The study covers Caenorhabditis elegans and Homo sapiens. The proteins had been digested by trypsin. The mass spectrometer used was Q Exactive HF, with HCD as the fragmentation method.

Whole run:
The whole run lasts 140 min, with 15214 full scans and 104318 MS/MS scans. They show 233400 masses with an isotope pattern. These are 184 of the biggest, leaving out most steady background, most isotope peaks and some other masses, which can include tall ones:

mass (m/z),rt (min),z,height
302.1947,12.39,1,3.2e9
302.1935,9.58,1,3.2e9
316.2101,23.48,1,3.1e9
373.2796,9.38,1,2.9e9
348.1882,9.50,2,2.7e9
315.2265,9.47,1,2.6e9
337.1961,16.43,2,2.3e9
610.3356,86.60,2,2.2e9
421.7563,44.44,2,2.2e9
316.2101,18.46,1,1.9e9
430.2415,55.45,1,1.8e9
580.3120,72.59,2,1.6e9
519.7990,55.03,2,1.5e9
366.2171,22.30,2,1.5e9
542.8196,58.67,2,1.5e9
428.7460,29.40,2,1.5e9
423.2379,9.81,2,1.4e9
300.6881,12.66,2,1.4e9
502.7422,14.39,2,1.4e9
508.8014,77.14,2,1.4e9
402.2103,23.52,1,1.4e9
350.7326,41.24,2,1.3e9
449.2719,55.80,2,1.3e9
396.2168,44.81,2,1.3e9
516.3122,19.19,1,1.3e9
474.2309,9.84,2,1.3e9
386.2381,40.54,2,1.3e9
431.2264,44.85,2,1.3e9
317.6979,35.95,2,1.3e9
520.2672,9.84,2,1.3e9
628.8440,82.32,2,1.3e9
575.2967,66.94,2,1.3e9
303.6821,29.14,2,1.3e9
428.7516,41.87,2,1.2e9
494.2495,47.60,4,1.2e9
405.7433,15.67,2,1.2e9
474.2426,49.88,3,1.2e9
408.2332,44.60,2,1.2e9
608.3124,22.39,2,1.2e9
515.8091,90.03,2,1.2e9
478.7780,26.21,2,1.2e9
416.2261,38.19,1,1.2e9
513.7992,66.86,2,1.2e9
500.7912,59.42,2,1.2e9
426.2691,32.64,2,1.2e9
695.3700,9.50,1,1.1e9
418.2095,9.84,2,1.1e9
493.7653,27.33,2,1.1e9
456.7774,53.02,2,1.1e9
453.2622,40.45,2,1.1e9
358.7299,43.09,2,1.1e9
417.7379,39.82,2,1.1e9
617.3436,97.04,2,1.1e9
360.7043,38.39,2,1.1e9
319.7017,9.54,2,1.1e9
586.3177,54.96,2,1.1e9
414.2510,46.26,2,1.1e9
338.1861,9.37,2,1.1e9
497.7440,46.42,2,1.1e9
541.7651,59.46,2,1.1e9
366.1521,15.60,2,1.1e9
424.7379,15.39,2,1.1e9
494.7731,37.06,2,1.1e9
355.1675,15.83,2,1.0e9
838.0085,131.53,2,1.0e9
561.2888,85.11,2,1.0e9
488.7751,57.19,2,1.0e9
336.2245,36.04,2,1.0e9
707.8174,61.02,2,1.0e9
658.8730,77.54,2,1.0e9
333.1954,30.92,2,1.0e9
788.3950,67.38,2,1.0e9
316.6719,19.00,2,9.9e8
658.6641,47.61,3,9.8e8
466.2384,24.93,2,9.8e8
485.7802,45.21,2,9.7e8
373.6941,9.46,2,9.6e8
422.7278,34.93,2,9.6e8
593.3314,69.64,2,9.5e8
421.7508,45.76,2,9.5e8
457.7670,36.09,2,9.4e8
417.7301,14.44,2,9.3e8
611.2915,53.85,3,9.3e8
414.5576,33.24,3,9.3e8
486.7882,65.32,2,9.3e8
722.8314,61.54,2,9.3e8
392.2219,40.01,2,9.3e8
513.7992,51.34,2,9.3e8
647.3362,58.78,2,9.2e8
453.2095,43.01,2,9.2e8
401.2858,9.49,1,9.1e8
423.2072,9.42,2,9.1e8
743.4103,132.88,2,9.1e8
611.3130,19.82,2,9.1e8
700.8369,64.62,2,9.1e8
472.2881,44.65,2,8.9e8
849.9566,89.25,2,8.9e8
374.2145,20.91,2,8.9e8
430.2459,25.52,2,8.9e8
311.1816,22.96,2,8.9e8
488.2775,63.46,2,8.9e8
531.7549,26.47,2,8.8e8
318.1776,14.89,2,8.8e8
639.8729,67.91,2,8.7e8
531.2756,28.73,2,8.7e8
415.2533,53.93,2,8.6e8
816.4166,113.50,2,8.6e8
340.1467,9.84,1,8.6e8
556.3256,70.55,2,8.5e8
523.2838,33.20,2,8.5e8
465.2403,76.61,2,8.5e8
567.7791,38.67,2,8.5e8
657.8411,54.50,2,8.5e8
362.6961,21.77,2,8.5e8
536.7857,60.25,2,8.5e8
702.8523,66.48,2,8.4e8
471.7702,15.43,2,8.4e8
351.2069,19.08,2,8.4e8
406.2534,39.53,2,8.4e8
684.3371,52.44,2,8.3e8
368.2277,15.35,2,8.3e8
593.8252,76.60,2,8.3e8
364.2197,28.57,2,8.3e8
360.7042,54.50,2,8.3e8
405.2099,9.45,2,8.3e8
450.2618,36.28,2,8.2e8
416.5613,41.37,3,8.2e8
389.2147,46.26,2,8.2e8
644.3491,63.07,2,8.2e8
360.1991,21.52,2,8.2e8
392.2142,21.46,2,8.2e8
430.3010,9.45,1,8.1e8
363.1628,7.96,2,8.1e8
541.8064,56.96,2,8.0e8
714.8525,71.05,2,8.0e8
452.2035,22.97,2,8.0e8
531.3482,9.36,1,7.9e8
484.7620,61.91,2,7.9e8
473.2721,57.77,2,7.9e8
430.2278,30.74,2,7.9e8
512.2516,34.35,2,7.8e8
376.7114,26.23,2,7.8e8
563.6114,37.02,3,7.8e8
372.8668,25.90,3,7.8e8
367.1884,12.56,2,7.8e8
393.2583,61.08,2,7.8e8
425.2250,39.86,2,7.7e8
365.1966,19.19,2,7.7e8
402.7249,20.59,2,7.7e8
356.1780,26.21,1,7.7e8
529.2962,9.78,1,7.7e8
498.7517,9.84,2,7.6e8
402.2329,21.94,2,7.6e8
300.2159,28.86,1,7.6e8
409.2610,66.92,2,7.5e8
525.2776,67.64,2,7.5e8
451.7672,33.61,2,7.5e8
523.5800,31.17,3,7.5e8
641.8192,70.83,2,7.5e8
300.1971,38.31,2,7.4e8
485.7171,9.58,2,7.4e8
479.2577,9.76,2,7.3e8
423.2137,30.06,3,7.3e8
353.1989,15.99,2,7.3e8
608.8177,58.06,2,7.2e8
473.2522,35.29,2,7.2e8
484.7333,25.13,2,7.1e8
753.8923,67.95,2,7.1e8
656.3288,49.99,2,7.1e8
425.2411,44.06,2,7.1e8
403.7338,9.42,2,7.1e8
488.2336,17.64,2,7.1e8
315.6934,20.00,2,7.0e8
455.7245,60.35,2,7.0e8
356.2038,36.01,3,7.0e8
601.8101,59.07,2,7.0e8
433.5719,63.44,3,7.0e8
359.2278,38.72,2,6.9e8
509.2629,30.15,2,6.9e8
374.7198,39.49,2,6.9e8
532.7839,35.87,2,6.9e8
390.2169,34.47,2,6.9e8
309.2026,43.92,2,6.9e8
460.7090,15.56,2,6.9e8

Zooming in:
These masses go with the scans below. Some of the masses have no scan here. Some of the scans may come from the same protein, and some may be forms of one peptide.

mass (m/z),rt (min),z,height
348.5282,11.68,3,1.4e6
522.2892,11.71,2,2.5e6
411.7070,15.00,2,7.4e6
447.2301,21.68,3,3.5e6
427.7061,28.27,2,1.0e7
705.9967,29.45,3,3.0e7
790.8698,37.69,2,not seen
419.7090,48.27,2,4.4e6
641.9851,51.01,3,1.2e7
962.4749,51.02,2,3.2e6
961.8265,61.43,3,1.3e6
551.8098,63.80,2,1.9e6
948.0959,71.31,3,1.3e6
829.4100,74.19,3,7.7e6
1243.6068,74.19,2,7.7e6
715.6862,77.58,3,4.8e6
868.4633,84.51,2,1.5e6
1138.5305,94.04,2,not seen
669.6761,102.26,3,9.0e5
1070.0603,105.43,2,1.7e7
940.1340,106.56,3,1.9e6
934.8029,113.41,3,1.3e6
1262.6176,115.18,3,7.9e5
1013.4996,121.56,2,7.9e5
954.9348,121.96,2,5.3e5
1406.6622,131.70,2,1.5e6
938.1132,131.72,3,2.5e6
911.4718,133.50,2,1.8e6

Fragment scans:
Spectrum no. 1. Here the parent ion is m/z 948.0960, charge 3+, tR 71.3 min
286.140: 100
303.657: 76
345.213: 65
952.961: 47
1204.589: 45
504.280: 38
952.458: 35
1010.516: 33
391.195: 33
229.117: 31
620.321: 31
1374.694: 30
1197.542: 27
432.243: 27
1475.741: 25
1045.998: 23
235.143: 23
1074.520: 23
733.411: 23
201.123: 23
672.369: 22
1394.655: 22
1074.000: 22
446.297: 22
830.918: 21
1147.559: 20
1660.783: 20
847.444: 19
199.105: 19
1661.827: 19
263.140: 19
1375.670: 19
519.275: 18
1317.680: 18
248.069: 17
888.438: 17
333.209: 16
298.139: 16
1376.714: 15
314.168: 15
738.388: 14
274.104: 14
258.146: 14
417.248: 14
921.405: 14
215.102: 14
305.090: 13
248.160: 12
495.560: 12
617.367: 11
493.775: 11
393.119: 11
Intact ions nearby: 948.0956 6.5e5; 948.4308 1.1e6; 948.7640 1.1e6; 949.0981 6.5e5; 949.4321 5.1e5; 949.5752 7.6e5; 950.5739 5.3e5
Candidate sequences:
  GEVYSC(cam)GWGADGQTGLGHYNITSSPTK, very high, 99%
Protein: RCC1-like G exchanging factor-like protein (RCC1L, Q96I51, Homo sapiens)
Peak assignments:
286.140: 100 b3
303.657: 76 none
345.213: 65 y3
952.961: 47 y19(2+) M+1
1204.589: 45 y11
504.280: 38 none
952.458: 35 y19(2+)
1010.516: 33 y9
391.195: 33 int(YNI)
229.117: 31 int(EV)
620.321: 31 y6
1374.694: 30 y13
1197.542: 27 y23(2+)
432.243: 27 y4
1475.741: 25 y14
1045.998: 23 none
235.143: 23 int(VY-CO)
1074.520: 23 none
733.411: 23 y7
201.123: 23 int(EV-CO)
672.369: 22 none
1394.655: 22 none
1074.000: 22 y21(2+)
446.297: 22 none
830.918: 21 y16(2+)
1147.559: 20 y10
1660.783: 20 none
847.444: 19 y8
199.105: 19 int(PT)
1661.827: 19 none
263.140: 19 int(VY)
1375.670: 19 none
519.275: 18 y5
1317.680: 18 y12
248.069: 17 int(SC(cam))
888.438: 17 y17(2+)
333.209: 16 none
298.139: 16 none
1376.714: 15 none
314.168: 15 none
738.388: 14 y14(2+)
274.104: 14 none
258.146: 14 a3
417.248: 14 none
921.405: 14 none
215.102: 14 none
305.090: 13 int(SC(cam)G)
248.160: 12 y2
495.560: 12 none
617.367: 11 none
493.775: 11 none
393.119: 11 none

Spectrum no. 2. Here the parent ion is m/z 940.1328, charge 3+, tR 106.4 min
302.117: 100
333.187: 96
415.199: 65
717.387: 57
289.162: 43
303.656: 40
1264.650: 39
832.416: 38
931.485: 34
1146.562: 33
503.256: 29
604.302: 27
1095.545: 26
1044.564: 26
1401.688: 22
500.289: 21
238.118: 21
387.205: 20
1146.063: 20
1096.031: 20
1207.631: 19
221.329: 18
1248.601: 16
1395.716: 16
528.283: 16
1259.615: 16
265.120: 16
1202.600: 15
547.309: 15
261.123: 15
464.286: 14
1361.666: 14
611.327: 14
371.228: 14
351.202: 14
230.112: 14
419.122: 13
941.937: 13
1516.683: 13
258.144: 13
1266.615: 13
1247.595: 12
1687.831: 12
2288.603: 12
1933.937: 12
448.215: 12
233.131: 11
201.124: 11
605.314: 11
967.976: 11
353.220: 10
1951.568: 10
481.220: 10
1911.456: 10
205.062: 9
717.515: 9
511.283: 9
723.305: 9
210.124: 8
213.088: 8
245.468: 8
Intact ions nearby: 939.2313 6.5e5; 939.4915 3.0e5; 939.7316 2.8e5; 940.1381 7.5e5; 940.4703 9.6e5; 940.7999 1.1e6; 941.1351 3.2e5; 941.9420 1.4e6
Candidate sequences:
  PGM(ox)LLTGTVSSLEDHGYLVDIGVDGTR, moderate, 75%
  P(ox)GMLLTGTVSSLEDHGYLVDIGVDGTR, very low, 20%
Protein: Protein RRP5 homolog (PDCD11, Q14690, Homo sapiens)
Peak assignments, assuming the first:
302.117: 100 b3
333.187: 96 y3
415.199: 65 b4
717.387: 57 y7
289.162: 43 none
303.656: 40 none
1264.650: 39 y12
832.416: 38 y8
931.485: 34 y9
1146.562: 33 y22(2+) M+1
503.256: 29 none
604.302: 27 y6
1095.545: 26 y21(2+)
1044.564: 26 y10
1401.688: 22 none
500.289: 21 a5
238.118: 21 b3-CH4SO
387.205: 20 a4
1146.063: 20 y22(2+)
1096.031: 20 none
1207.631: 19 y11
221.329: 18 none
1248.601: 16 none
1395.716: 16 none
528.283: 16 b5
1259.615: 16 none
265.120: 16 none
1202.600: 15 y23(2+)
547.309: 15 none
261.123: 15 none
464.286: 14 b5-CH4SO
1361.666: 14 none
611.327: 14 b6-H2O
371.228: 14 none
351.202: 14 b4-CH4SO
230.112: 14 none
419.122: 13 none
941.937: 13 none
1516.683: 13 none
258.144: 13 int(GTV)
1266.615: 13 none
1247.595: 12 none
1687.831: 12 none
2288.603: 12 none
1933.937: 12 none
448.215: 12 y4
233.131: 11 none
201.124: 11 int(TV)
605.314: 11 none
967.976: 11 none
353.220: 10 none
1951.568: 10 none
481.220: 10 none
1911.456: 10 none
205.062: 9 int(GM(ox))
717.515: 9 none
511.283: 9 none
723.305: 9 none
210.124: 8 none
213.088: 8 none
245.468: 8 none

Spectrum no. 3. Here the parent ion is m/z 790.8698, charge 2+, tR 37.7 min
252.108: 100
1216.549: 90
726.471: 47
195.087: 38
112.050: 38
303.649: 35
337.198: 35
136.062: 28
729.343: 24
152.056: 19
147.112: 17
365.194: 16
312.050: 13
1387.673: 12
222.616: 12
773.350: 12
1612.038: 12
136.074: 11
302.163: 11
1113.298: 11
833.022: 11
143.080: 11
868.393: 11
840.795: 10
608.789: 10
Candidate sequences:
  GHGIPFQDGHSC(cam)LR, high, 90%
Protein: Twinkle mtDNA helicase (TWNK, Q96RR1, Homo sapiens)
Peak assignments:
252.108: 100 b3
1216.549: 90 y10
726.471: 47 none
195.087: 38 b2
112.050: 38 none
303.649: 35 none
337.198: 35 a4
136.062: 28 none
729.343: 24 y6
152.056: 19 none
147.112: 17 none
365.194: 16 b4
312.050: 13 none
1387.673: 12 none
222.616: 12 none
773.350: 12 none
1612.038: 12 none
136.074: 11 none
302.163: 11 none
1113.298: 11 none
833.022: 11 none
143.080: 11 none
868.393: 11 none
840.795: 10 none
608.789: 10 none

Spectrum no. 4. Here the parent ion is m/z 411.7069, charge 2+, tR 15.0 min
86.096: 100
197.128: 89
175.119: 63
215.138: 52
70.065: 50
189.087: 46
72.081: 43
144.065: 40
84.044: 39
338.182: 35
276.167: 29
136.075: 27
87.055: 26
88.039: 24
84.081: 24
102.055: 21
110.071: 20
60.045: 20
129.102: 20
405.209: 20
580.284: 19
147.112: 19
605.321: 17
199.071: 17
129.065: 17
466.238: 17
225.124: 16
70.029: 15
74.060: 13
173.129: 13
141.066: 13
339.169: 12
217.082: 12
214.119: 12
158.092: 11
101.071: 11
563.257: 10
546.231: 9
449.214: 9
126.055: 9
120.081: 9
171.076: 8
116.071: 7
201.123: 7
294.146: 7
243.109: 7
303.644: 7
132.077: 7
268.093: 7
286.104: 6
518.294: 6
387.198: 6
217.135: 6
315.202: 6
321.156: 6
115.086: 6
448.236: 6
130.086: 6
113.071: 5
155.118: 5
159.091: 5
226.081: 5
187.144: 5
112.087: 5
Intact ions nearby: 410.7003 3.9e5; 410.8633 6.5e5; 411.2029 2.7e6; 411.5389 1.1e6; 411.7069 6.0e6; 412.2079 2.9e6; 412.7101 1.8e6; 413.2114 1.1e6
Candidate sequences:
  DTSLETR at M+1, moderate, 80%
Peak assignments:
86.096: 100 imm L/I
197.128: 89 none
175.119: 63 y1
215.138: 52 none
70.065: 50 none
189.087: 46 a2
72.081: 43 none
144.065: 40 none
84.044: 39 imm E-H2O
338.182: 35 none
276.167: 29 y2
136.075: 27 none
87.055: 26 none
88.039: 24 a1
84.081: 24 none
102.055: 21 imm E
110.071: 20 none
60.045: 20 imm S
129.102: 20 none
405.209: 20 y3
580.284: 19 none
147.112: 19 none
605.321: 17 y5
199.071: 17 b2-H2O
129.065: 17 none
466.238: 17 none
225.124: 16 none
70.029: 15 none
74.060: 13 imm T
173.129: 13 none
141.066: 13 none
339.169: 12 none
217.082: 12 b2
214.119: 12 none
158.092: 11 y1-NH3
101.071: 11 none
563.257: 10 none
546.231: 9 none
449.214: 9 none
126.055: 9 none
120.081: 9 none
171.076: 8 none
116.071: 7 none
201.123: 7 none
294.146: 7 none
243.109: 7 none
303.644: 7 none
132.077: 7 none
268.093: 7 none
286.104: 6 b3-H2O
518.294: 6 y4
387.198: 6 y3-H2O
217.135: 6 none
315.202: 6 none
321.156: 6 none
115.086: 6 none
448.236: 6 none
130.086: 6 none
113.071: 5 none
155.118: 5 none
159.091: 5 none
226.081: 5 none
187.144: 5 none
112.087: 5 imm R-NH3

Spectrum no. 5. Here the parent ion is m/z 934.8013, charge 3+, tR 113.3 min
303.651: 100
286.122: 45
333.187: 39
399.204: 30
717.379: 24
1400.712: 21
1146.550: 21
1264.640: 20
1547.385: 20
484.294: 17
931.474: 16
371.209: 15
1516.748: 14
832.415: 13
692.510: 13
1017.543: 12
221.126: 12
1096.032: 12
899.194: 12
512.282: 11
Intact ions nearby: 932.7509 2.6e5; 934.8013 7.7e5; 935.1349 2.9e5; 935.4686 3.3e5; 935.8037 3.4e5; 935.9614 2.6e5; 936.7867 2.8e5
Candidate sequences:
  PGMLLTGTVSSLEDHGYLVDIGVDGTR, high, 90%
Protein: Protein RRP5 homolog (PDCD11, Q14690, Homo sapiens)
Peak assignments:
303.651: 100 none
286.122: 45 b3
333.187: 39 y3
399.204: 30 b4
717.379: 24 y7
1400.712: 21 none
1146.550: 21 none
1264.640: 20 y12
1547.385: 20 none
484.294: 17 a5
931.474: 16 y9
371.209: 15 a4
1516.748: 14 y14
832.415: 13 y8
692.510: 13 none
1017.543: 12 none
221.126: 12 none
1096.032: 12 none
899.194: 12 none
512.282: 11 b5

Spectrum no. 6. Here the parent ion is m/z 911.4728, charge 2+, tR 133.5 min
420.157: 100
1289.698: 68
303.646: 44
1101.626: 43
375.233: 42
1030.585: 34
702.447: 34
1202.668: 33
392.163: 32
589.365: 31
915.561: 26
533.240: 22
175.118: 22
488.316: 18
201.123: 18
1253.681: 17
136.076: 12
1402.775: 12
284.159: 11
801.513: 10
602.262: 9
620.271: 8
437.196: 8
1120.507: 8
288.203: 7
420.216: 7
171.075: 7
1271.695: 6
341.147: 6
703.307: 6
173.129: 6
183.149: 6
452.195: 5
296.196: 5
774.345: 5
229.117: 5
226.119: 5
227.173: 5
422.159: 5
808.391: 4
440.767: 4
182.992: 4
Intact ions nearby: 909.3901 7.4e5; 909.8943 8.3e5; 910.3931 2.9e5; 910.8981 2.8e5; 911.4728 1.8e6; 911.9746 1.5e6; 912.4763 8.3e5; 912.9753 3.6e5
Candidate sequences:
  C(pyrocam)YILSTADNVLTLSLR, moderate, 70%
Protein: Protein RRP5 homolog (PDCD11, Q14690, Homo sapiens), if the peptide is right
Peak assignments:
420.157: 100 b3
1289.698: 68 y12
303.646: 44 none
1101.626: 43 y10
375.233: 42 y3
1030.585: 34 y9
702.447: 34 y6
1202.668: 33 y11
392.163: 32 a3
589.365: 31 y5
915.561: 26 y8
533.240: 22 b4
175.118: 22 y1
488.316: 18 y4
201.123: 18 int(LS)
1253.681: 17 none
136.076: 12 imm Y
1402.775: 12 y13
284.159: 11 none
801.513: 10 y7
602.262: 9 b5-H2O
620.271: 8 b5
437.196: 8 none
1120.507: 8 none
288.203: 7 y2
420.216: 7 none
171.075: 7 none
1271.695: 6 y12-H2O
341.147: 6 none
703.307: 6 b6-H2O
173.129: 6 int(LS-CO)
183.149: 6 none
452.195: 5 none
296.196: 5 none
774.345: 5 b7-H2O
229.117: 5 none
226.119: 5 none
227.173: 5 int(IL)
422.159: 5 none
808.391: 4 none
440.767: 4 none
182.992: 4 none

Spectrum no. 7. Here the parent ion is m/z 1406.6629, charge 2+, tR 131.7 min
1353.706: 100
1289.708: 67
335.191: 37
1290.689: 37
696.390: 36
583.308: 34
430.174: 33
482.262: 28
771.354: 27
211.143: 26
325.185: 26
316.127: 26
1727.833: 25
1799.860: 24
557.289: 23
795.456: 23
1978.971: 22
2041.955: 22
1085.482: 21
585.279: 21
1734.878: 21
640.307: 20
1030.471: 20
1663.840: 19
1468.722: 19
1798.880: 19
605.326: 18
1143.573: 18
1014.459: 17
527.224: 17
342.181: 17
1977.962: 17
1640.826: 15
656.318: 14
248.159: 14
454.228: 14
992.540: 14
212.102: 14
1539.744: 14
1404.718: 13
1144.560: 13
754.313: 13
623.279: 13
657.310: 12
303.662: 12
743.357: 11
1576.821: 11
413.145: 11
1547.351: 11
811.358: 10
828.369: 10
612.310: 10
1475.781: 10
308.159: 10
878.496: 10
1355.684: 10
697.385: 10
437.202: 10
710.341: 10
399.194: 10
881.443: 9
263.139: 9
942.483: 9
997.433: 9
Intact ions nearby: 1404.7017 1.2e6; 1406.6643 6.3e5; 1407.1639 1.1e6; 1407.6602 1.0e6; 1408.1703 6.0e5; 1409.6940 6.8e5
Candidate sequences:
  WENPLMGWASTADPLSNM(ox)VLTFSTK, very high, 99%
Protein: NADH dehydrogenase [ubiquinone] iron-sulfur protein 4, mitochondrial (NDUFS4, O43181, Homo sapiens)
Peak assignments:
1353.706: 100 y12
1289.708: 67 y12-CH4SO
335.191: 37 y3
1290.689: 37 none
696.390: 36 y6
583.308: 34 y5
430.174: 33 b3
482.262: 28 y4
771.354: 27 b6
211.143: 26 int(PL)
325.185: 26 int(NPL)
316.127: 26 b2
1727.833: 25 y16
1799.860: 24 none
557.289: 23 none
795.456: 23 y7
1978.971: 22 none
2041.955: 22 y19
1085.482: 21 b9
585.279: 21 int(PLMGW)
1734.878: 21 y17-CH4SO
640.307: 20 b5
1030.471: 20 none
1663.840: 19 y16-CH4SO
1468.722: 19 y13
1798.880: 19 y17
605.326: 18 none
1143.573: 18 y10
1014.459: 17 b8
527.224: 17 b4
342.181: 17 int(PLM)
1977.962: 17 none
1640.826: 15 y15
656.318: 14 int(PLMGWA)
248.159: 14 y2
454.228: 14 int(ENPL)
992.540: 14 y9-CH4SO
212.102: 14 int(NP)
1539.744: 14 y14
1404.718: 13 none
1144.560: 13 none
754.313: 13 b6-NH3
623.279: 13 b5-NH3
657.310: 12 none
303.662: 12 none
743.357: 11 a6
1576.821: 11 y15-CH4SO
413.145: 11 b3-NH3
1547.351: 11 none
811.358: 10 b7-NH3
828.369: 10 b7
612.310: 10 a5
1475.781: 10 none
308.159: 10 none
878.496: 10 y8-CH4SO
1355.684: 10 none
697.385: 10 none
437.202: 10 int(TFST)
710.341: 10 none
399.194: 10 none
881.443: 9 none
263.139: 9 none
942.483: 9 y8
997.433: 9 b8-NH3

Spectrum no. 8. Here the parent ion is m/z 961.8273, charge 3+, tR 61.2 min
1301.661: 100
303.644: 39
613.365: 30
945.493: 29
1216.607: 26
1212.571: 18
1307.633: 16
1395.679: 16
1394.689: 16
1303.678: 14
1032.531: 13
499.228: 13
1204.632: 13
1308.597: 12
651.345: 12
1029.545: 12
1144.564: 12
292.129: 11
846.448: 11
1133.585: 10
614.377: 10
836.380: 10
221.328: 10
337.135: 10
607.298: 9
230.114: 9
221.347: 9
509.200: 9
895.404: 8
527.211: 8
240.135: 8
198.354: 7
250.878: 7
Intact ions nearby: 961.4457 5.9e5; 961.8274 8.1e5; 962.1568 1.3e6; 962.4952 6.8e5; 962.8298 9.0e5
Candidate sequences:
  KQEGPATQVDSAVGTLPATSPQSTSVQAK, low, 60%
Protein: a variant or close relative of Treacle protein (TCOF1, Q13428, Homo sapiens), if the peptide is right
Peak assignments:
1301.661: 100 y13
303.644: 39 none
613.365: 30 none
945.493: 29 y9
1216.607: 26 none
1212.571: 18 b12
1307.633: 16 none
1395.679: 16 none
1394.689: 16 none
1303.678: 14 none
1032.531: 13 y10
499.228: 13 none
1204.632: 13 y12
1308.597: 12 none
651.345: 12 y13(2+)
1029.545: 12 none
1144.564: 12 none
292.129: 11 none
846.448: 11 none
1133.585: 10 y11
614.377: 10 none
836.380: 10 none
221.328: 10 none
337.135: 10 none
607.298: 9 none
230.114: 9 none
221.347: 9 none
509.200: 9 none
895.404: 8 none
527.211: 8 none
240.135: 8 b2-NH3
198.354: 7 none
250.878: 7 none

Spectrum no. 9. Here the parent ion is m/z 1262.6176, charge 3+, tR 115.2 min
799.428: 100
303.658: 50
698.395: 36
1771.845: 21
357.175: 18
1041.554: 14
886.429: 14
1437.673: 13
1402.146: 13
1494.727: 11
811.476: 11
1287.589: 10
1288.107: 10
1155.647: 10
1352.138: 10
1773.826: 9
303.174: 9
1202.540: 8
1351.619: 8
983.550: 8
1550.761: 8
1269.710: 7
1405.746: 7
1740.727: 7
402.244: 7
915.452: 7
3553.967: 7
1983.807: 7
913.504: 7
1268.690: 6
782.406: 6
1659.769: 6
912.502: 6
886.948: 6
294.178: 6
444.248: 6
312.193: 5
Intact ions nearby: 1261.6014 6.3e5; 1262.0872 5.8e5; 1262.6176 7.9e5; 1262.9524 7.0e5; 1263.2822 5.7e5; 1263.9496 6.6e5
Candidate sequences:
  LQDISELLATGAGLSESEAEPD(-h2o)GDHNITELPQAVAGR, very low, 20%
  LQDISELLATGAGLSESEAEPDGD(-h2o)HNITELPQAVAGR, very low, 20%
Protein: Suppressor of SWI4 1 homolog (PPAN, Q9NQ55, Homo sapiens), if the peptide is right
Peak assignments, assuming the first:
799.428: 100 b7
303.658: 50 none
698.395: 36 y7
1771.845: 21 y17
357.175: 18 b3
1041.554: 14 y10
886.429: 14 y17(2+)
1437.673: 13 y29(2+)
1402.146: 13 y28(2+)
1494.727: 11 none
811.476: 11 y8
1287.589: 10 y25(2+)
1288.107: 10 none
1155.647: 10 none
1352.138: 10 none
1773.826: 9 none
303.174: 9 y3
1202.540: 8 y23(2+)
1351.619: 8 y27(2+)
983.550: 8 b9
1550.761: 8 y31(2+)
1269.710: 7 none
1405.746: 7 y13
1740.727: 7 none
402.244: 7 y4
915.452: 7 none
3553.967: 7 none
1983.807: 7 none
913.504: 7 b8 M+1
1268.690: 6 y12
782.406: 6 b7-NH3
1659.769: 6 none
912.502: 6 b8
886.948: 6 none
294.178: 6 none
444.248: 6 none
312.193: 5 none

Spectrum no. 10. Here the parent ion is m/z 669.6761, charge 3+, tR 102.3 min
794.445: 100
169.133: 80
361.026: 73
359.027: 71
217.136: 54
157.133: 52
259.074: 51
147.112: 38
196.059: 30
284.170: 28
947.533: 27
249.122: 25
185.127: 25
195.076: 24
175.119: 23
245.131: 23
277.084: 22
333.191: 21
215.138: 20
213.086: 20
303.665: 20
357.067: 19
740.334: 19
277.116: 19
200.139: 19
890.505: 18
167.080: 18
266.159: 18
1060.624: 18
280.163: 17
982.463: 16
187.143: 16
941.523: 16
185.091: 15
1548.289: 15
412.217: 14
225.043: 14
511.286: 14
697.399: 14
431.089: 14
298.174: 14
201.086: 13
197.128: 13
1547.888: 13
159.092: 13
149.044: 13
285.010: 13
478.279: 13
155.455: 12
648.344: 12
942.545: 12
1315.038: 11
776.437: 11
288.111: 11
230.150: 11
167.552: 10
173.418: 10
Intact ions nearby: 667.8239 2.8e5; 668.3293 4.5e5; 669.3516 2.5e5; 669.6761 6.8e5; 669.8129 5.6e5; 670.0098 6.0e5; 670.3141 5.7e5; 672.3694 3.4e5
Candidate sequences:
  LMATM(ox)FQNLFPSINVHK, high, 90%
Protein: Suppressor of SWI4 1 homolog (PPAN, Q9NQ55, Homo sapiens)
Peak assignments:
794.445: 100 y7
169.133: 80 none
361.026: 73 none
359.027: 71 none
217.136: 54 a2
157.133: 52 none
259.074: 51 none
147.112: 38 y1
196.059: 30 none
284.170: 28 y2
947.533: 27 none
249.122: 25 none
185.127: 25 none
195.076: 24 none
175.119: 23 none
245.131: 23 b2
277.084: 22 none
333.191: 21 none
215.138: 20 none
213.086: 20 none
303.665: 20 none
357.067: 19 none
740.334: 19 none
277.116: 19 none
200.139: 19 none
890.505: 18 none
167.080: 18 none
266.159: 18 y2-H2O
1060.624: 18 none
280.163: 17 int(PSI-H2O)
982.463: 16 none
187.143: 16 none
941.523: 16 y8
185.091: 15 none
1548.289: 15 none
412.217: 14 int(PSIN)
225.043: 14 none
511.286: 14 int(PSINV)
697.399: 14 y6
431.089: 14 none
298.174: 14 int(PSI)
201.086: 13 none
197.128: 13 none
1547.888: 13 none
159.092: 13 none
149.044: 13 none
285.010: 13 none
478.279: 13 none
155.455: 12 none
648.344: 12 parent-CH4SO(3+)
942.545: 12 none
1315.038: 11 none
776.437: 11 y7-H2O
288.111: 11 none
230.150: 11 none
167.552: 10 none
173.418: 10 none

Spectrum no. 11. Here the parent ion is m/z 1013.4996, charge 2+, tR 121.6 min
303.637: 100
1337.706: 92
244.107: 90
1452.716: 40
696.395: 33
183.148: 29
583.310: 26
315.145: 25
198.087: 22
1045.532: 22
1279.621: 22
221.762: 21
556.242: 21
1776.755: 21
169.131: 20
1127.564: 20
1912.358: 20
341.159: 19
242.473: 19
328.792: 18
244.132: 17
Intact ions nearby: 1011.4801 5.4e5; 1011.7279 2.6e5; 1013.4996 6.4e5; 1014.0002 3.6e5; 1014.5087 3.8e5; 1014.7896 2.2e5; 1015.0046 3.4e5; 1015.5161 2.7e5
Candidate sequences:
  GWASTADPLSNMVLTFSTK, high, 90%
Protein: NADH dehydrogenase [ubiquinone] iron-sulfur protein 4, mitochondrial (NDUFS4, O43181, Homo sapiens)
Peak assignments:
303.637: 100 none
1337.706: 92 y12
244.107: 90 b2
1452.716: 40 y13
696.395: 33 y6
183.148: 29 none
583.310: 26 y5
315.145: 25 b3
198.087: 22 none
1045.532: 22 none
1279.621: 22 none
221.762: 21 none
556.242: 21 b6-H2O
1776.755: 21 none
169.131: 20 none
1127.564: 20 y10
1912.358: 20 none
341.159: 19 none
242.473: 19 none
328.792: 18 none
244.132: 17 none

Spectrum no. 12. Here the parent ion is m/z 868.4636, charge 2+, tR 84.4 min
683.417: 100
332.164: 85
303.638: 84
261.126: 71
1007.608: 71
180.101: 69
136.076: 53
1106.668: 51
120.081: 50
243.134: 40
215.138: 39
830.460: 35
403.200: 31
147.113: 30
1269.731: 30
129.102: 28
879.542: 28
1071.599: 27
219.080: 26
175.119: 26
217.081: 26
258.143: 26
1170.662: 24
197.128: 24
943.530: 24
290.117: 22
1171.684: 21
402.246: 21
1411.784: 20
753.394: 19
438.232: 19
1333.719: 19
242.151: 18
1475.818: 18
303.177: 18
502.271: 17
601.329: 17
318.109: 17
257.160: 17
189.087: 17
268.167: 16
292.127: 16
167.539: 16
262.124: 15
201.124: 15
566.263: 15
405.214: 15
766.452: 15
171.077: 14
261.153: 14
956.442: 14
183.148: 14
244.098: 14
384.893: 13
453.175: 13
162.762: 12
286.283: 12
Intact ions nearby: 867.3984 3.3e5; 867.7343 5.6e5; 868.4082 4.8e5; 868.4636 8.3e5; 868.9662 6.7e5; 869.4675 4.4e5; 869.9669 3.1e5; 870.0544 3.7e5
Candidate sequences:
  LM(ox)AAYVQLM(ox)PALVQR, very high, 99%
Protein: Mitochondrial import inner membrane translocase subunit Tim10 B (TIMM10B, Q9Y5J6, Homo sapiens)
Peak assignments:
683.417: 100 y6
332.164: 85 b3
303.638: 84 none
261.126: 71 b2
1007.608: 71 none
180.101: 69 none
136.076: 53 imm Y
1106.668: 51 y10-CH4SO
120.081: 50 none
243.134: 40 none
215.138: 39 none
830.460: 35 y7
403.200: 31 b4
147.113: 30 none
1269.731: 30 y11-CH4SO
129.102: 28 none
879.542: 28 y8-CH4SO
1071.599: 27 y9
219.080: 26 none
175.119: 26 y1
217.081: 26 none
258.143: 26 none
1170.662: 24 y10
197.128: 24 b2-CH4SO
943.530: 24 y8
290.117: 22 int(M(ox)AA)
1171.684: 21 none
402.246: 21 y3
1411.784: 20 none
753.394: 19 none
438.232: 19 none
1333.719: 19 y11
242.151: 18 none
1475.818: 18 y13
303.177: 18 y2
502.271: 17 none
601.329: 17 none
318.109: 17 none
257.160: 17 none
189.087: 17 none
268.167: 16 b3-CH4SO
292.127: 16 none
167.539: 16 none
262.124: 15 none
201.124: 15 none
566.263: 15 b5
405.214: 15 int(AAYV)
766.452: 15 y7-CH4SO
171.077: 14 none
261.153: 14 none
956.442: 14 none
183.148: 14 none
244.098: 14 none
384.893: 13 none
453.175: 13 none
162.762: 12 none
286.283: 12 none

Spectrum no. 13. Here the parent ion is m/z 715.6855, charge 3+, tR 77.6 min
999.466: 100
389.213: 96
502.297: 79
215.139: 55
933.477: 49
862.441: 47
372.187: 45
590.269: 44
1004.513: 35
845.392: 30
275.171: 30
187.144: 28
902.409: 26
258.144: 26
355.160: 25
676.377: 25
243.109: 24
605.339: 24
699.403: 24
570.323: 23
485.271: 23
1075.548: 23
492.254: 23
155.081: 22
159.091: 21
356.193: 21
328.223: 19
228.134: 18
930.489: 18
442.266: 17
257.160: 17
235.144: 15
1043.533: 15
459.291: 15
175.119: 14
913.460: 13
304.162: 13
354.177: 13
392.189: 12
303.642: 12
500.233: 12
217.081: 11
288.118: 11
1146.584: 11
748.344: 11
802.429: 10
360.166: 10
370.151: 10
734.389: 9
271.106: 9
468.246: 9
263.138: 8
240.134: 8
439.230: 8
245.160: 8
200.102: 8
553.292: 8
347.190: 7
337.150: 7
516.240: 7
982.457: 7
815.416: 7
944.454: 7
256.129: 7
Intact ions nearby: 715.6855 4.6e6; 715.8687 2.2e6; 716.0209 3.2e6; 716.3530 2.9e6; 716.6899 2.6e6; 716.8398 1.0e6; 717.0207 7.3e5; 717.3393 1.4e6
Candidate sequences:
  (ac)-AALGHLAGEAAAAPGPGTPC(cam)ASR, very high, 99%
Protein: UPF0488 protein C8orf33 (C8orf33, Q9H7E9, Homo sapiens)
Peak assignments:
999.466: 100 y10
389.213: 96 none
502.297: 79 none
215.139: 55 none
933.477: 49 b10
862.441: 47 b9
372.187: 45 none
590.269: 44 y5
1004.513: 35 b11
845.392: 30 y8
275.171: 30 none
187.144: 28 none
902.409: 26 y9
258.144: 26 none
355.160: 25 none
676.377: 25 b7
243.109: 24 none
605.339: 24 b6
699.403: 24 none
570.323: 23 none
485.271: 23 none
1075.548: 23 b12
492.254: 23 b5
155.081: 22 none
159.091: 21 none
356.193: 21 none
328.223: 19 none
228.134: 18 none
930.489: 18 none
442.266: 17 none
257.160: 17 none
235.144: 15 none
1043.533: 15 none
459.291: 15 none
175.119: 14 y1
913.460: 13 none
304.162: 13 none
354.177: 13 none
392.189: 12 none
303.642: 12 none
500.233: 12 y10(2+)
217.081: 11 none
288.118: 11 none
1146.584: 11 b13
748.344: 11 y7
802.429: 10 none
360.166: 10 none
370.151: 10 none
734.389: 9 none
271.106: 9 none
468.246: 9 none
263.138: 8 none
240.134: 8 int(AAP)
439.230: 8 none
245.160: 8 none
200.102: 8 none
553.292: 8 none
347.190: 7 none
337.150: 7 none
516.240: 7 none
982.457: 7 none
815.416: 7 none
944.454: 7 none
256.129: 7 int(PGT)

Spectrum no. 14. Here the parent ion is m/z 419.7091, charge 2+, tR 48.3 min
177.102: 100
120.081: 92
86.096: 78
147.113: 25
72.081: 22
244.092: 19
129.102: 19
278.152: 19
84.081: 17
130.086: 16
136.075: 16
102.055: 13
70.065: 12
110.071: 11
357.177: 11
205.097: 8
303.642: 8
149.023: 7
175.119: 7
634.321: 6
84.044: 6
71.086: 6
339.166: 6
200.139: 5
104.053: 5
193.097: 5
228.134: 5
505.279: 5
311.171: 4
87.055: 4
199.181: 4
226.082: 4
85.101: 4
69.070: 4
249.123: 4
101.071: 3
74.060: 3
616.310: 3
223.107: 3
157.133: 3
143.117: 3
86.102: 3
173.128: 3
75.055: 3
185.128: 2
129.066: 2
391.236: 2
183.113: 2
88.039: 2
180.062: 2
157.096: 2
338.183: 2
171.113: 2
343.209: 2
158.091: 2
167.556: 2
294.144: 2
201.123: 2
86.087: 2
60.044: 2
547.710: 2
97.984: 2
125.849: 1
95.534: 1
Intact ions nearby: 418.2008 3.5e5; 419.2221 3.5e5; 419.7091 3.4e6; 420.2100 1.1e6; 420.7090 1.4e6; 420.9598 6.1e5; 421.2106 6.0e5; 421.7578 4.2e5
Candidate sequences:
  GFENIMK, very high, 98%
Protein: Transmembrane protein 214 (TMEM214, Q6NUQ4, Homo sapiens)
Peak assignments:
177.102: 100 a2
120.081: 92 imm F
86.096: 78 imm L/I
147.113: 25 y1
72.081: 22 none
244.092: 19 int(EN)
129.102: 19 y1-H2O
278.152: 19 y2
84.081: 17 imm K-NH3
130.086: 16 y1-NH3
136.075: 16 none
102.055: 13 imm E
70.065: 12 none
110.071: 11 none
357.177: 11 int(ENI)
205.097: 8 b2
303.642: 8 none
149.023: 7 none
175.119: 7 none
634.321: 6 y5
84.044: 6 imm E-H2O
71.086: 6 none
339.166: 6 int(ENI-H2O)
200.139: 5 int(NI-CO)
104.053: 5 imm M
193.097: 5 none
228.134: 5 int(NI)
505.279: 5 y4
311.171: 4 none
87.055: 4 imm N
199.181: 4 none
226.082: 4 int(EN-H2O)
85.101: 4 none
69.070: 4 none
249.123: 4 none
101.071: 3 none
74.060: 3 none
616.310: 3 y5-H2O
223.107: 3 none
157.133: 3 none
143.117: 3 none
86.102: 3 none
173.128: 3 none
75.055: 3 none
185.128: 2 none
129.066: 2 none
391.236: 2 y3
183.113: 2 none
88.039: 2 none
180.062: 2 none
157.096: 2 none
338.183: 2 none
171.113: 2 none
343.209: 2 none
158.091: 2 none
167.556: 2 none
294.144: 2 none
201.123: 2 none
86.087: 2 none
60.044: 2 none
547.710: 2 none
97.984: 2 none
125.849: 1 none
95.534: 1 none

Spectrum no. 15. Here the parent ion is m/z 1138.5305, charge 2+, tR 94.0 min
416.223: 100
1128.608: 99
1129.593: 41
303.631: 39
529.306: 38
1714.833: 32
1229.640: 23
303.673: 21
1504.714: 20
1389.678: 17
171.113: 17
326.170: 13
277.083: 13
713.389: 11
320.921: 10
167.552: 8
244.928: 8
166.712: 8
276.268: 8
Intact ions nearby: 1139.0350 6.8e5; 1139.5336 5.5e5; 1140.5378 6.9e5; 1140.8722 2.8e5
Candidate sequences:
  GLEM(ox)DPIDC(cam)TPPEYILPGSR, high, 90%
Protein: Clustered mitochondria protein homolog (CLUH, O75153, Homo sapiens)
Peak assignments:
416.223: 100 y4
1128.608: 99 y10
1129.593: 41 none
303.631: 39 none
529.306: 38 y5
1714.833: 32 y15
1229.640: 23 y11
303.673: 21 none
1504.714: 20 y13
1389.678: 17 y12
171.113: 17 b2
326.170: 13 int(DPI)
277.083: 13 int(EM(ox))
713.389: 11 none
320.921: 10 none
167.552: 8 none
244.928: 8 none
166.712: 8 none
276.268: 8 none

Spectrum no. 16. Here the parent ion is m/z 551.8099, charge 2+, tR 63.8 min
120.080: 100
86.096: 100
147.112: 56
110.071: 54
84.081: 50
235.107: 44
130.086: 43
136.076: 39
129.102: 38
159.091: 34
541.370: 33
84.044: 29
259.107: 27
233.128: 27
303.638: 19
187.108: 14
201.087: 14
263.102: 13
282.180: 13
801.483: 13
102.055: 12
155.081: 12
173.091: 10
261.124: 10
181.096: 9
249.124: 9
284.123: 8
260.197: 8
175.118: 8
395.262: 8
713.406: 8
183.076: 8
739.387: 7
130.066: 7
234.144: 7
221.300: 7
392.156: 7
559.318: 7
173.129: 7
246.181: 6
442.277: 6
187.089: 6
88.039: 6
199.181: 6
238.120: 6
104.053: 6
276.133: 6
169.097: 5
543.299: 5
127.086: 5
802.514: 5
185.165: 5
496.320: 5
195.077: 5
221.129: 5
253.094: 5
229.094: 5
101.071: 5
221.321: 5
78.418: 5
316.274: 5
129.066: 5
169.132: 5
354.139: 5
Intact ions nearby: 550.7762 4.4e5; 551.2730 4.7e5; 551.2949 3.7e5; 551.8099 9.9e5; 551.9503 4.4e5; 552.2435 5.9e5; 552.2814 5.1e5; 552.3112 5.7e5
Candidate sequences:
  EATPYPALIK, very high, 99%
Protein: Insulin-degrading enzyme (IDE, P14735, Homo sapiens)
Peak assignments:
120.080: 100 none
86.096: 100 imm L/I
147.112: 56 y1
110.071: 54 none
84.081: 50 imm K-NH3
235.107: 44 none
130.086: 43 y1-NH3
136.076: 39 imm Y
129.102: 38 y1-H2O
159.091: 34 none
541.370: 33 y5
84.044: 29 imm E-H2O
259.107: 27 none
233.128: 27 none
303.638: 19 none
187.108: 14 none
201.087: 14 b2
263.102: 13 none
282.180: 13 int(PAL)
801.483: 13 y7
102.055: 12 a1
155.081: 12 none
173.091: 10 a2
261.124: 10 none
181.096: 9 none
249.124: 9 none
284.123: 8 b3-H2O
260.197: 8 y2
175.118: 8 none
395.262: 8 int(PALI)
713.406: 8 none
183.076: 8 b2-H2O
739.387: 7 none
130.066: 7 none
234.144: 7 none
221.300: 7 none
392.156: 7 none
559.318: 7 none
173.129: 7 none
246.181: 6 none
442.277: 6 none
187.089: 6 none
88.039: 6 none
199.181: 6 none
238.120: 6 none
104.053: 6 none
276.133: 6 none
169.097: 5 none
543.299: 5 parent-NH3(2+)
127.086: 5 none
802.514: 5 none
185.165: 5 none
496.320: 5 none
195.077: 5 none
221.129: 5 none
253.094: 5 none
229.094: 5 none
101.071: 5 none
221.321: 5 none
78.418: 5 none
316.274: 5 none
129.066: 5 none
169.132: 5 none
354.139: 5 none

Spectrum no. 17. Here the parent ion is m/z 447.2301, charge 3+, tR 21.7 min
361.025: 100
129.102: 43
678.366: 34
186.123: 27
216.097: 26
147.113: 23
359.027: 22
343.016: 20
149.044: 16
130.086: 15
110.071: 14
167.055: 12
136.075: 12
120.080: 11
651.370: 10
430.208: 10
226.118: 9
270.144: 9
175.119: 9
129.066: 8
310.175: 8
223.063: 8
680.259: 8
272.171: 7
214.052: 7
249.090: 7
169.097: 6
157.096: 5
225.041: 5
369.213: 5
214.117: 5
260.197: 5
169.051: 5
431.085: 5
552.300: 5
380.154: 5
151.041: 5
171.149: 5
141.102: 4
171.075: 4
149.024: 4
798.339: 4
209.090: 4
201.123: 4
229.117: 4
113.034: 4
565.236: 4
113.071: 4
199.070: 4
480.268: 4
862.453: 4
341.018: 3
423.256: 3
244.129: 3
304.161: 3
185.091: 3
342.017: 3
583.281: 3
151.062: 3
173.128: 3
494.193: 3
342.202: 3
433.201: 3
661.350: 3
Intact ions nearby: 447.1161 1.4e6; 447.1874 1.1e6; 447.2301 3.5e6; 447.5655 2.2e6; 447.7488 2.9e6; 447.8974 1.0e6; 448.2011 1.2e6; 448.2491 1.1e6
Candidate sequences:
  TNVVTM(ox)PTAHPR, high, 90%
Protein: Treacle protein (TCOF1, Q13428, Homo sapiens)
Peak assignments:
361.025: 100 none
129.102: 43 none
678.366: 34 y6
186.123: 27 none
216.097: 26 b2
147.113: 23 none
359.027: 22 none
343.016: 20 none
149.044: 16 none
130.086: 15 none
110.071: 14 imm H
167.055: 12 none
136.075: 12 none
120.080: 11 none
651.370: 10 none
430.208: 10 none
226.118: 9 none
270.144: 9 none
175.119: 9 y1
129.066: 8 none
310.175: 8 none
223.063: 8 none
680.259: 8 none
272.171: 7 y2
214.052: 7 none
249.090: 7 none
169.097: 6 none
157.096: 5 none
225.041: 5 none
369.213: 5 none
214.117: 5 none
260.197: 5 none
169.051: 5 none
431.085: 5 none
552.300: 5 none
380.154: 5 none
151.041: 5 none
171.149: 5 none
141.102: 4 none
171.075: 4 none
149.024: 4 none
798.339: 4 none
209.090: 4 none
201.123: 4 none
229.117: 4 none
113.034: 4 none
565.236: 4 none
113.071: 4 none
199.070: 4 b2-NH3
480.268: 4 y4
862.453: 4 y8-CH4SO
341.018: 3 none
423.256: 3 none
244.129: 3 none
304.161: 3 none
185.091: 3 none
342.017: 3 none
583.281: 3 b11(2+)
151.062: 3 none
173.128: 3 none
494.193: 3 none
342.202: 3 none
433.201: 3 none
661.350: 3 none

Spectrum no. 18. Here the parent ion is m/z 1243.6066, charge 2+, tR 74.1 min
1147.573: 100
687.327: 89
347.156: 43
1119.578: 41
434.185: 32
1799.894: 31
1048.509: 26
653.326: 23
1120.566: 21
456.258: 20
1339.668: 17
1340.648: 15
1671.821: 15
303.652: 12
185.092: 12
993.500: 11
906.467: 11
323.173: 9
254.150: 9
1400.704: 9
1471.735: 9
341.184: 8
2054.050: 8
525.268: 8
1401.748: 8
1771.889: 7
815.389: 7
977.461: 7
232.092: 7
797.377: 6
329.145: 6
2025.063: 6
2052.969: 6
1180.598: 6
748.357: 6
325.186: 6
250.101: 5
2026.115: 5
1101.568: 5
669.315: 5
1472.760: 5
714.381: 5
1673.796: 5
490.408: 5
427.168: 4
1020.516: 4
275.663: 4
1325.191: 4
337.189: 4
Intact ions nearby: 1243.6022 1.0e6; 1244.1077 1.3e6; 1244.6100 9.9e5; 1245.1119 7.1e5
Candidate sequences:
  RIADYEAASAVPGVAAEQPGVSPSGS, high, 90%
Protein: Mitochondrial import inner membrane translocase subunit Tim10 B (TIMM10B, Q9Y5J6, Homo sapiens)
Peak assignments:
1147.573: 100 b11
687.327: 89 y8
347.156: 43 y4
1119.578: 41 a11
434.185: 32 y5
1799.894: 31 b18
1048.509: 26 b10
653.326: 23 none
1120.566: 21 none
456.258: 20 b4
1339.668: 17 y15
1340.648: 15 none
1671.821: 15 b17
303.652: 12 none
185.092: 12 int(SP)
993.500: 11 none
906.467: 11 none
323.173: 9 none
254.150: 9 int(VPG)
1400.704: 9 b14
1471.735: 9 b15
341.184: 8 none
2054.050: 8 none
525.268: 8 none
1401.748: 8 none
1771.889: 7 a18
815.389: 7 y9
977.461: 7 b9
232.092: 7 y3-H2O
797.377: 6 y9-H2O
329.145: 6 y4-H2O
2025.063: 6 none
2052.969: 6 none
1180.598: 6 none
748.357: 6 b6
325.186: 6 int(AVPG)
250.101: 5 y3
2026.115: 5 none
1101.568: 5 none
669.315: 5 y8-H2O
1472.760: 5 none
714.381: 5 none
1673.796: 5 none
490.408: 5 none
427.168: 4 none
1020.516: 4 none
275.663: 4 none
1325.191: 4 none
337.189: 4 none

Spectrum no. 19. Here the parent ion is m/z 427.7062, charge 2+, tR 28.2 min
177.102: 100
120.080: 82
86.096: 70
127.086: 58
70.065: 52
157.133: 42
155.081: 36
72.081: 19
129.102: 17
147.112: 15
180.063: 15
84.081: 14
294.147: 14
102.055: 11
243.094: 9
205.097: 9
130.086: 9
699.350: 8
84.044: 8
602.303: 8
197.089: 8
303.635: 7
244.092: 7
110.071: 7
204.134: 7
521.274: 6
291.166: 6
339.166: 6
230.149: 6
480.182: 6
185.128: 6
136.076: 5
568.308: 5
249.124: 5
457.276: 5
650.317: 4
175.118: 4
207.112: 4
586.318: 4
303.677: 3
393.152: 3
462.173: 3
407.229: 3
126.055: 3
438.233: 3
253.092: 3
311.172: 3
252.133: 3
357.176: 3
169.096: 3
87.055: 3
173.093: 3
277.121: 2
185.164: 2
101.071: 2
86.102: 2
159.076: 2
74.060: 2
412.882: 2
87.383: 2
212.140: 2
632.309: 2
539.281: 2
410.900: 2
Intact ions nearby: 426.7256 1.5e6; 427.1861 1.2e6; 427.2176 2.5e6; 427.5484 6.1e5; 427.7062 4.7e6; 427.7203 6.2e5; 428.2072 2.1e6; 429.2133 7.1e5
Against scan 14, the neutral mass is about 15.99 Da heavier. The peaks in common include scan 14's b2 and y1. Shifted by that mass: scan 14's y2 to 294.147, y3 to 407.229, y4 to 521.274, y5 to 650.317.
Candidate sequences:
  GFENIM(ox)K, very high, 99%
Protein: Transmembrane protein 214 (TMEM214, Q6NUQ4, Homo sapiens)
Peak assignments:
177.102: 100 a2
120.080: 82 imm F
86.096: 70 imm L/I
127.086: 58 none
70.065: 52 none
157.133: 42 none
155.081: 36 none
72.081: 19 none
129.102: 17 y1-H2O
147.112: 15 y1
180.063: 15 none
84.081: 14 imm K-NH3
294.147: 14 y2
102.055: 11 imm E
243.094: 9 none
205.097: 9 b2
130.086: 9 y1-NH3
699.350: 8 none
84.044: 8 imm E-H2O
602.303: 8 none
197.089: 8 none
303.635: 7 none
244.092: 7 int(EN)
110.071: 7 none
204.134: 7 none
521.274: 6 y4
291.166: 6 none
339.166: 6 int(ENI-H2O)
230.149: 6 y2-CH4SO
480.182: 6 none
185.128: 6 none
136.076: 5 none
568.308: 5 none
249.124: 5 none
457.276: 5 y4-CH4SO
650.317: 4 y5
175.118: 4 none
207.112: 4 none
586.318: 4 y5-CH4SO
303.677: 3 none
393.152: 3 none
462.173: 3 none
407.229: 3 y3
126.055: 3 none
438.233: 3 none
253.092: 3 none
311.172: 3 none
252.133: 3 none
357.176: 3 int(ENI)
169.096: 3 none
87.055: 3 imm N
173.093: 3 none
277.121: 2 y2-NH3
185.164: 2 none
101.071: 2 none
86.102: 2 none
159.076: 2 none
74.060: 2 none
412.882: 2 none
87.383: 2 none
212.140: 2 none
632.309: 2 y5-H2O
539.281: 2 none
410.900: 2 none

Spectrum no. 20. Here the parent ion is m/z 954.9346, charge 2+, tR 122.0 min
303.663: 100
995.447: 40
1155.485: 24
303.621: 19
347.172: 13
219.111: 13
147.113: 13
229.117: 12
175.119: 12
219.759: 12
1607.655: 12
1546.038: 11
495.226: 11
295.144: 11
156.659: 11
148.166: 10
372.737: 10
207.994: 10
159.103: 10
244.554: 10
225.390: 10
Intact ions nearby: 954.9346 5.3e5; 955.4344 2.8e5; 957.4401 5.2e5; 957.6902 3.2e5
Candidate sequences:
  FAQFFLC(cam)PLFDESC(cam)K, high, 90%
Protein: Insulin-degrading enzyme (IDE, P14735, Homo sapiens)
Peak assignments:
303.663: 100 none
995.447: 40 y8
1155.485: 24 y9
303.621: 19 none
347.172: 13 b3
219.111: 13 b2
147.113: 13 y1
229.117: 12 none
175.119: 12 none
219.759: 12 none
1607.655: 12 none
1546.038: 11 none
495.226: 11 none
295.144: 11 none
156.659: 11 none
148.166: 10 none
372.737: 10 none
207.994: 10 none
159.103: 10 none
244.554: 10 none
225.390: 10 none

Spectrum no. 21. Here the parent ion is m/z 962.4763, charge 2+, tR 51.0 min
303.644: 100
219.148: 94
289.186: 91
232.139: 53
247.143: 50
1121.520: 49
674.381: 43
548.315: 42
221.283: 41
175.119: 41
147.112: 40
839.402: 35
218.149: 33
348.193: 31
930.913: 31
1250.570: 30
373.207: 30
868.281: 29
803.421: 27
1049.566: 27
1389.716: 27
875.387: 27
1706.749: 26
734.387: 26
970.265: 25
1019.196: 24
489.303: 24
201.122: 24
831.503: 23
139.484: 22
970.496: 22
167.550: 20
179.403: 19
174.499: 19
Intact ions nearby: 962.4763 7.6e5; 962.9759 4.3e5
Candidate sequences:
  FVTSTSDHFVEGQTVAAK, very high, 99%
Protein: Protein RRP5 homolog (PDCD11, Q14690, Homo sapiens)
Peak assignments:
303.644: 100 none
219.148: 94 a2
289.186: 91 y3
232.139: 53 none
247.143: 50 b2
1121.520: 49 b10
674.381: 43 y7
548.315: 42 none
221.283: 41 none
175.119: 41 none
147.112: 40 y1
839.402: 35 y16(2+)
218.149: 33 y2
348.193: 31 b3
930.913: 31 none
1250.570: 30 b11
373.207: 30 none
868.281: 29 none
803.421: 27 y8
1049.566: 27 y10
1389.716: 27 none
875.387: 27 b8
1706.749: 26 none
734.387: 26 none
970.265: 25 none
1019.196: 24 none
489.303: 24 y5
201.122: 24 y2-NH3
831.503: 23 none
139.484: 22 none
970.496: 22 none
167.550: 20 none
179.403: 19 none
174.499: 19 none

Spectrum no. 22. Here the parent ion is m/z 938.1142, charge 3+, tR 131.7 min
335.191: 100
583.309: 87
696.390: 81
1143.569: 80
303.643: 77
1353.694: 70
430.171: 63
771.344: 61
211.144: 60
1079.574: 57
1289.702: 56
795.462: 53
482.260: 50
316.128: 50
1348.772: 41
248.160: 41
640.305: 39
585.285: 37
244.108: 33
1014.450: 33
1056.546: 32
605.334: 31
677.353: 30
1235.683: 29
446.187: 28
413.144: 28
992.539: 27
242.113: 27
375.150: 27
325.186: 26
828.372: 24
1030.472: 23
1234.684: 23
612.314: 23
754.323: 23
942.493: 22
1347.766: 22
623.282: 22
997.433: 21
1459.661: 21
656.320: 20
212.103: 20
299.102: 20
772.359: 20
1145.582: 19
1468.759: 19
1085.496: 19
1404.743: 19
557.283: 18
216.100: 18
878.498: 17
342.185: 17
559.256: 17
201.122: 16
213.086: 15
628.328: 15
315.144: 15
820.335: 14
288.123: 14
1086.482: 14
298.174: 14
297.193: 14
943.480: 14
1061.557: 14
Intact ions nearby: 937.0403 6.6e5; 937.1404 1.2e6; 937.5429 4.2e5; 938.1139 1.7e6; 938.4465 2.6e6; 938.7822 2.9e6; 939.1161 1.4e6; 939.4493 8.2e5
The same neutral mass as scan 7, at another charge and at about the same time. The peaks in common include that scan's y3, y4, y5, y6, y7, y8, y10 and y12.
Candidate sequences:
  WENPLMGWASTADPLSNM(ox)VLTFSTK, very high, 99%
Protein: NADH dehydrogenase [ubiquinone] iron-sulfur protein 4, mitochondrial (NDUFS4, O43181, Homo sapiens)
Peak assignments:
335.191: 100 y3
583.309: 87 y5
696.390: 81 y6
1143.569: 80 y10
303.643: 77 none
1353.694: 70 y12
430.171: 63 b3
771.344: 61 b6
211.144: 60 int(PL)
1079.574: 57 y10-CH4SO
1289.702: 56 y12-CH4SO
795.462: 53 y7
482.260: 50 y4
316.128: 50 b2
1348.772: 41 none
248.160: 41 y2
640.305: 39 b5
585.285: 37 int(PLMGW)
244.108: 33 int(GW)
1014.450: 33 b8
1056.546: 32 y9
605.334: 31 none
677.353: 30 y12(2+)
1235.683: 29 none
446.187: 28 int(MGWA)
413.144: 28 b3-NH3
992.539: 27 y9-CH4SO
242.113: 27 none
375.150: 27 int(MGW)
325.186: 26 int(NPL)
828.372: 24 b7
1030.472: 23 none
1234.684: 23 none
612.314: 23 a5
754.323: 23 b6-NH3
942.493: 22 y8
1347.766: 22 none
623.282: 22 b5-NH3
997.433: 21 b8-NH3
1459.661: 21 none
656.320: 20 int(PLMGWA)
212.103: 20 int(NP)
299.102: 20 none
772.359: 20 none
1145.582: 19 none
1468.759: 19 none
1085.496: 19 b9
1404.743: 19 y13-CH4SO
557.283: 18 none
216.100: 18 none
878.498: 17 y8-CH4SO
342.185: 17 int(PLM)
559.256: 17 int(PLSNM(ox))
201.122: 16 int(LS)
213.086: 15 int(DP)
628.328: 15 none
315.144: 15 int(GWA)
820.335: 14 none
288.123: 14 none
1086.482: 14 none
298.174: 14 int(PLS)
297.193: 14 none
943.480: 14 none
1061.557: 14 none

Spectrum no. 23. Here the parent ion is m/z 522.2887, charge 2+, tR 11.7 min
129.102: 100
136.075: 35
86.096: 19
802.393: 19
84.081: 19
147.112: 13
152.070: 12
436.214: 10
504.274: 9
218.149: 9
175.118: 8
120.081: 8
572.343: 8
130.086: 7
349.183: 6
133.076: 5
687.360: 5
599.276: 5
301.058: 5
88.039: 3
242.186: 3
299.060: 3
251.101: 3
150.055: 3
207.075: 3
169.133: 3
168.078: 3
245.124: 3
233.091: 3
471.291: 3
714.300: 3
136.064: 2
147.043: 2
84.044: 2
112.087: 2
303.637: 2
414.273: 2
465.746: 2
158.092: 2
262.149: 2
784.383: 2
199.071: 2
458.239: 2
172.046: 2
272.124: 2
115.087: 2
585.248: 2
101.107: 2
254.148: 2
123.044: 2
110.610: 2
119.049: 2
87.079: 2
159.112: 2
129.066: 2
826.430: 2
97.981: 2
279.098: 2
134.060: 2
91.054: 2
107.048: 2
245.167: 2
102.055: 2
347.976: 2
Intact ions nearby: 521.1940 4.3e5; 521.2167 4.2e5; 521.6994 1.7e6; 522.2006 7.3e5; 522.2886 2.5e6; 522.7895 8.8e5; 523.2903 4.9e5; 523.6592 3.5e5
Candidate sequences:
  IKDDTGPVAK, very high, 99%
Protein: Twinkle mtDNA helicase (TWNK, Q96RR1, Homo sapiens)
Peak assignments:
129.102: 100 y1-H2O
136.075: 35 none
86.096: 19 imm L/I
802.393: 19 y8
84.081: 19 imm K-NH3
147.112: 13 y1
152.070: 12 none
436.214: 10 none
504.274: 9 none
218.149: 9 y2
175.118: 8 none
120.081: 8 none
572.343: 8 y6
130.086: 7 y1-NH3
349.183: 6 none
133.076: 5 none
687.360: 5 y7
599.276: 5 none
301.058: 5 none
88.039: 3 imm D
242.186: 3 b2
299.060: 3 none
251.101: 3 none
150.055: 3 none
207.075: 3 none
169.133: 3 none
168.078: 3 none
245.124: 3 none
233.091: 3 none
471.291: 3 y5
714.300: 3 none
136.064: 2 none
147.043: 2 none
84.044: 2 none
112.087: 2 none
303.637: 2 none
414.273: 2 y4
465.746: 2 y9(2+)
158.092: 2 none
262.149: 2 none
784.383: 2 y8-H2O
199.071: 2 none
458.239: 2 none
172.046: 2 none
272.124: 2 none
115.087: 2 none
585.248: 2 none
101.107: 2 imm K
254.148: 2 int(GPV)
123.044: 2 none
110.610: 2 none
119.049: 2 none
87.079: 2 none
159.112: 2 none
129.066: 2 none
826.430: 2 b8
97.981: 2 none
279.098: 2 none
134.060: 2 none
91.054: 2 none
107.048: 2 none
245.167: 2 none
102.055: 2 none
347.976: 2 none

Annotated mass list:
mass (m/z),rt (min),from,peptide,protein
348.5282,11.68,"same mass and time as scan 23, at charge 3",IKDDTGPVAK,TWNK
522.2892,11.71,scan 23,IKDDTGPVAK,TWNK
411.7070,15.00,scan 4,DTSLETR at M+1 (uncertain),-
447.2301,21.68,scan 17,TNVVTM(ox)PTAHPR,TCOF1
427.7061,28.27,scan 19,GFENIM(ox)K,TMEM214
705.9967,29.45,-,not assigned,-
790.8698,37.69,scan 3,GHGIPFQDGHSC(cam)LR,TWNK
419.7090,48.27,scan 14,GFENIMK,TMEM214
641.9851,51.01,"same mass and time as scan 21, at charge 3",FVTSTSDHFVEGQTVAAK,PDCD11
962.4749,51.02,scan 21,FVTSTSDHFVEGQTVAAK,PDCD11
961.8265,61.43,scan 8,KQEGPATQVDSAVGTLPATSPQSTSVQAK (uncertain),"a variant or close relative of TCOF1, if the peptide is right"
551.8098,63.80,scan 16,EATPYPALIK,IDE
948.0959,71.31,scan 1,GEVYSC(cam)GWGADGQTGLGHYNITSSPTK,RCC1L
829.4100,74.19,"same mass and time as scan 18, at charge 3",RIADYEAASAVPGVAAEQPGVSPSGS,TIMM10B
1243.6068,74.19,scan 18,RIADYEAASAVPGVAAEQPGVSPSGS,TIMM10B
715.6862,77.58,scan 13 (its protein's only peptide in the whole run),(ac)-AALGHLAGEAAAAPGPGTPC(cam)ASR,C8orf33 (rests on one peptide)
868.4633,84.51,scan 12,LM(ox)AAYVQLM(ox)PALVQR,TIMM10B
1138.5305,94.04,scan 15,GLEM(ox)DPIDC(cam)TPPEYILPGSR,CLUH
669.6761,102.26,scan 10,LMATM(ox)FQNLFPSINVHK,PPAN
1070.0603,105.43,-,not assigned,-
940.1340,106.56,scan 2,PGM(ox)LLTGTVSSLEDHGYLVDIGVDGTR (site uncertain),PDCD11
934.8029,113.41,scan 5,PGMLLTGTVSSLEDHGYLVDIGVDGTR,PDCD11
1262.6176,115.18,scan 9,LQDISELLATGAGLSESEAEPD(-h2o)GDHNITELPQAVAGR (only a guess),"PPAN, if the peptide is right"
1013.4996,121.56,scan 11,GWASTADPLSNMVLTFSTK,NDUFS4
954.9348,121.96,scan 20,FAQFFLC(cam)PLFDESC(cam)K,IDE
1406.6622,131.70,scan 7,WENPLMGWASTADPLSNM(ox)VLTFSTK,NDUFS4
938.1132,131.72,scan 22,WENPLMGWASTADPLSNM(ox)VLTFSTK,NDUFS4
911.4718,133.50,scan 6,C(pyrocam)YILSTADNVLTLSLR (uncertain),"PDCD11, if the peptide is right"

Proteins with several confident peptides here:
- Scans 2, 5 and 21: 2 peptides of Protein RRP5 homolog (PDCD11, Q14690, Homo sapiens). These scans cover residues 186-212 and 765-782 of its 1871 residues. Scan 6 may belong here too.
- Scans 3 and 23: 2 peptides of Twinkle mtDNA helicase (TWNK, Q96RR1, Homo sapiens). These scans cover residues 66-79 and 641-650 of its 684 residues.
- Scans 7, 11 and 22: 2 peptides of NADH dehydrogenase [ubiquinone] iron-sulfur protein 4, mitochondrial (NDUFS4, O43181, Homo sapiens). These scans cover residues 107-131 of its 175 residues.
- Scans 12 and 18: 2 peptides of Mitochondrial import inner membrane translocase subunit Tim10 B (TIMM10B, Q9Y5J6, Homo sapiens). These scans cover residues 63-103 of its 103 residues.
- Scans 16 and 20: 2 peptides of Insulin-degrading enzyme (IDE, P14735, Homo sapiens). These scans cover residues 165-179 and 543-552 of its 1019 residues.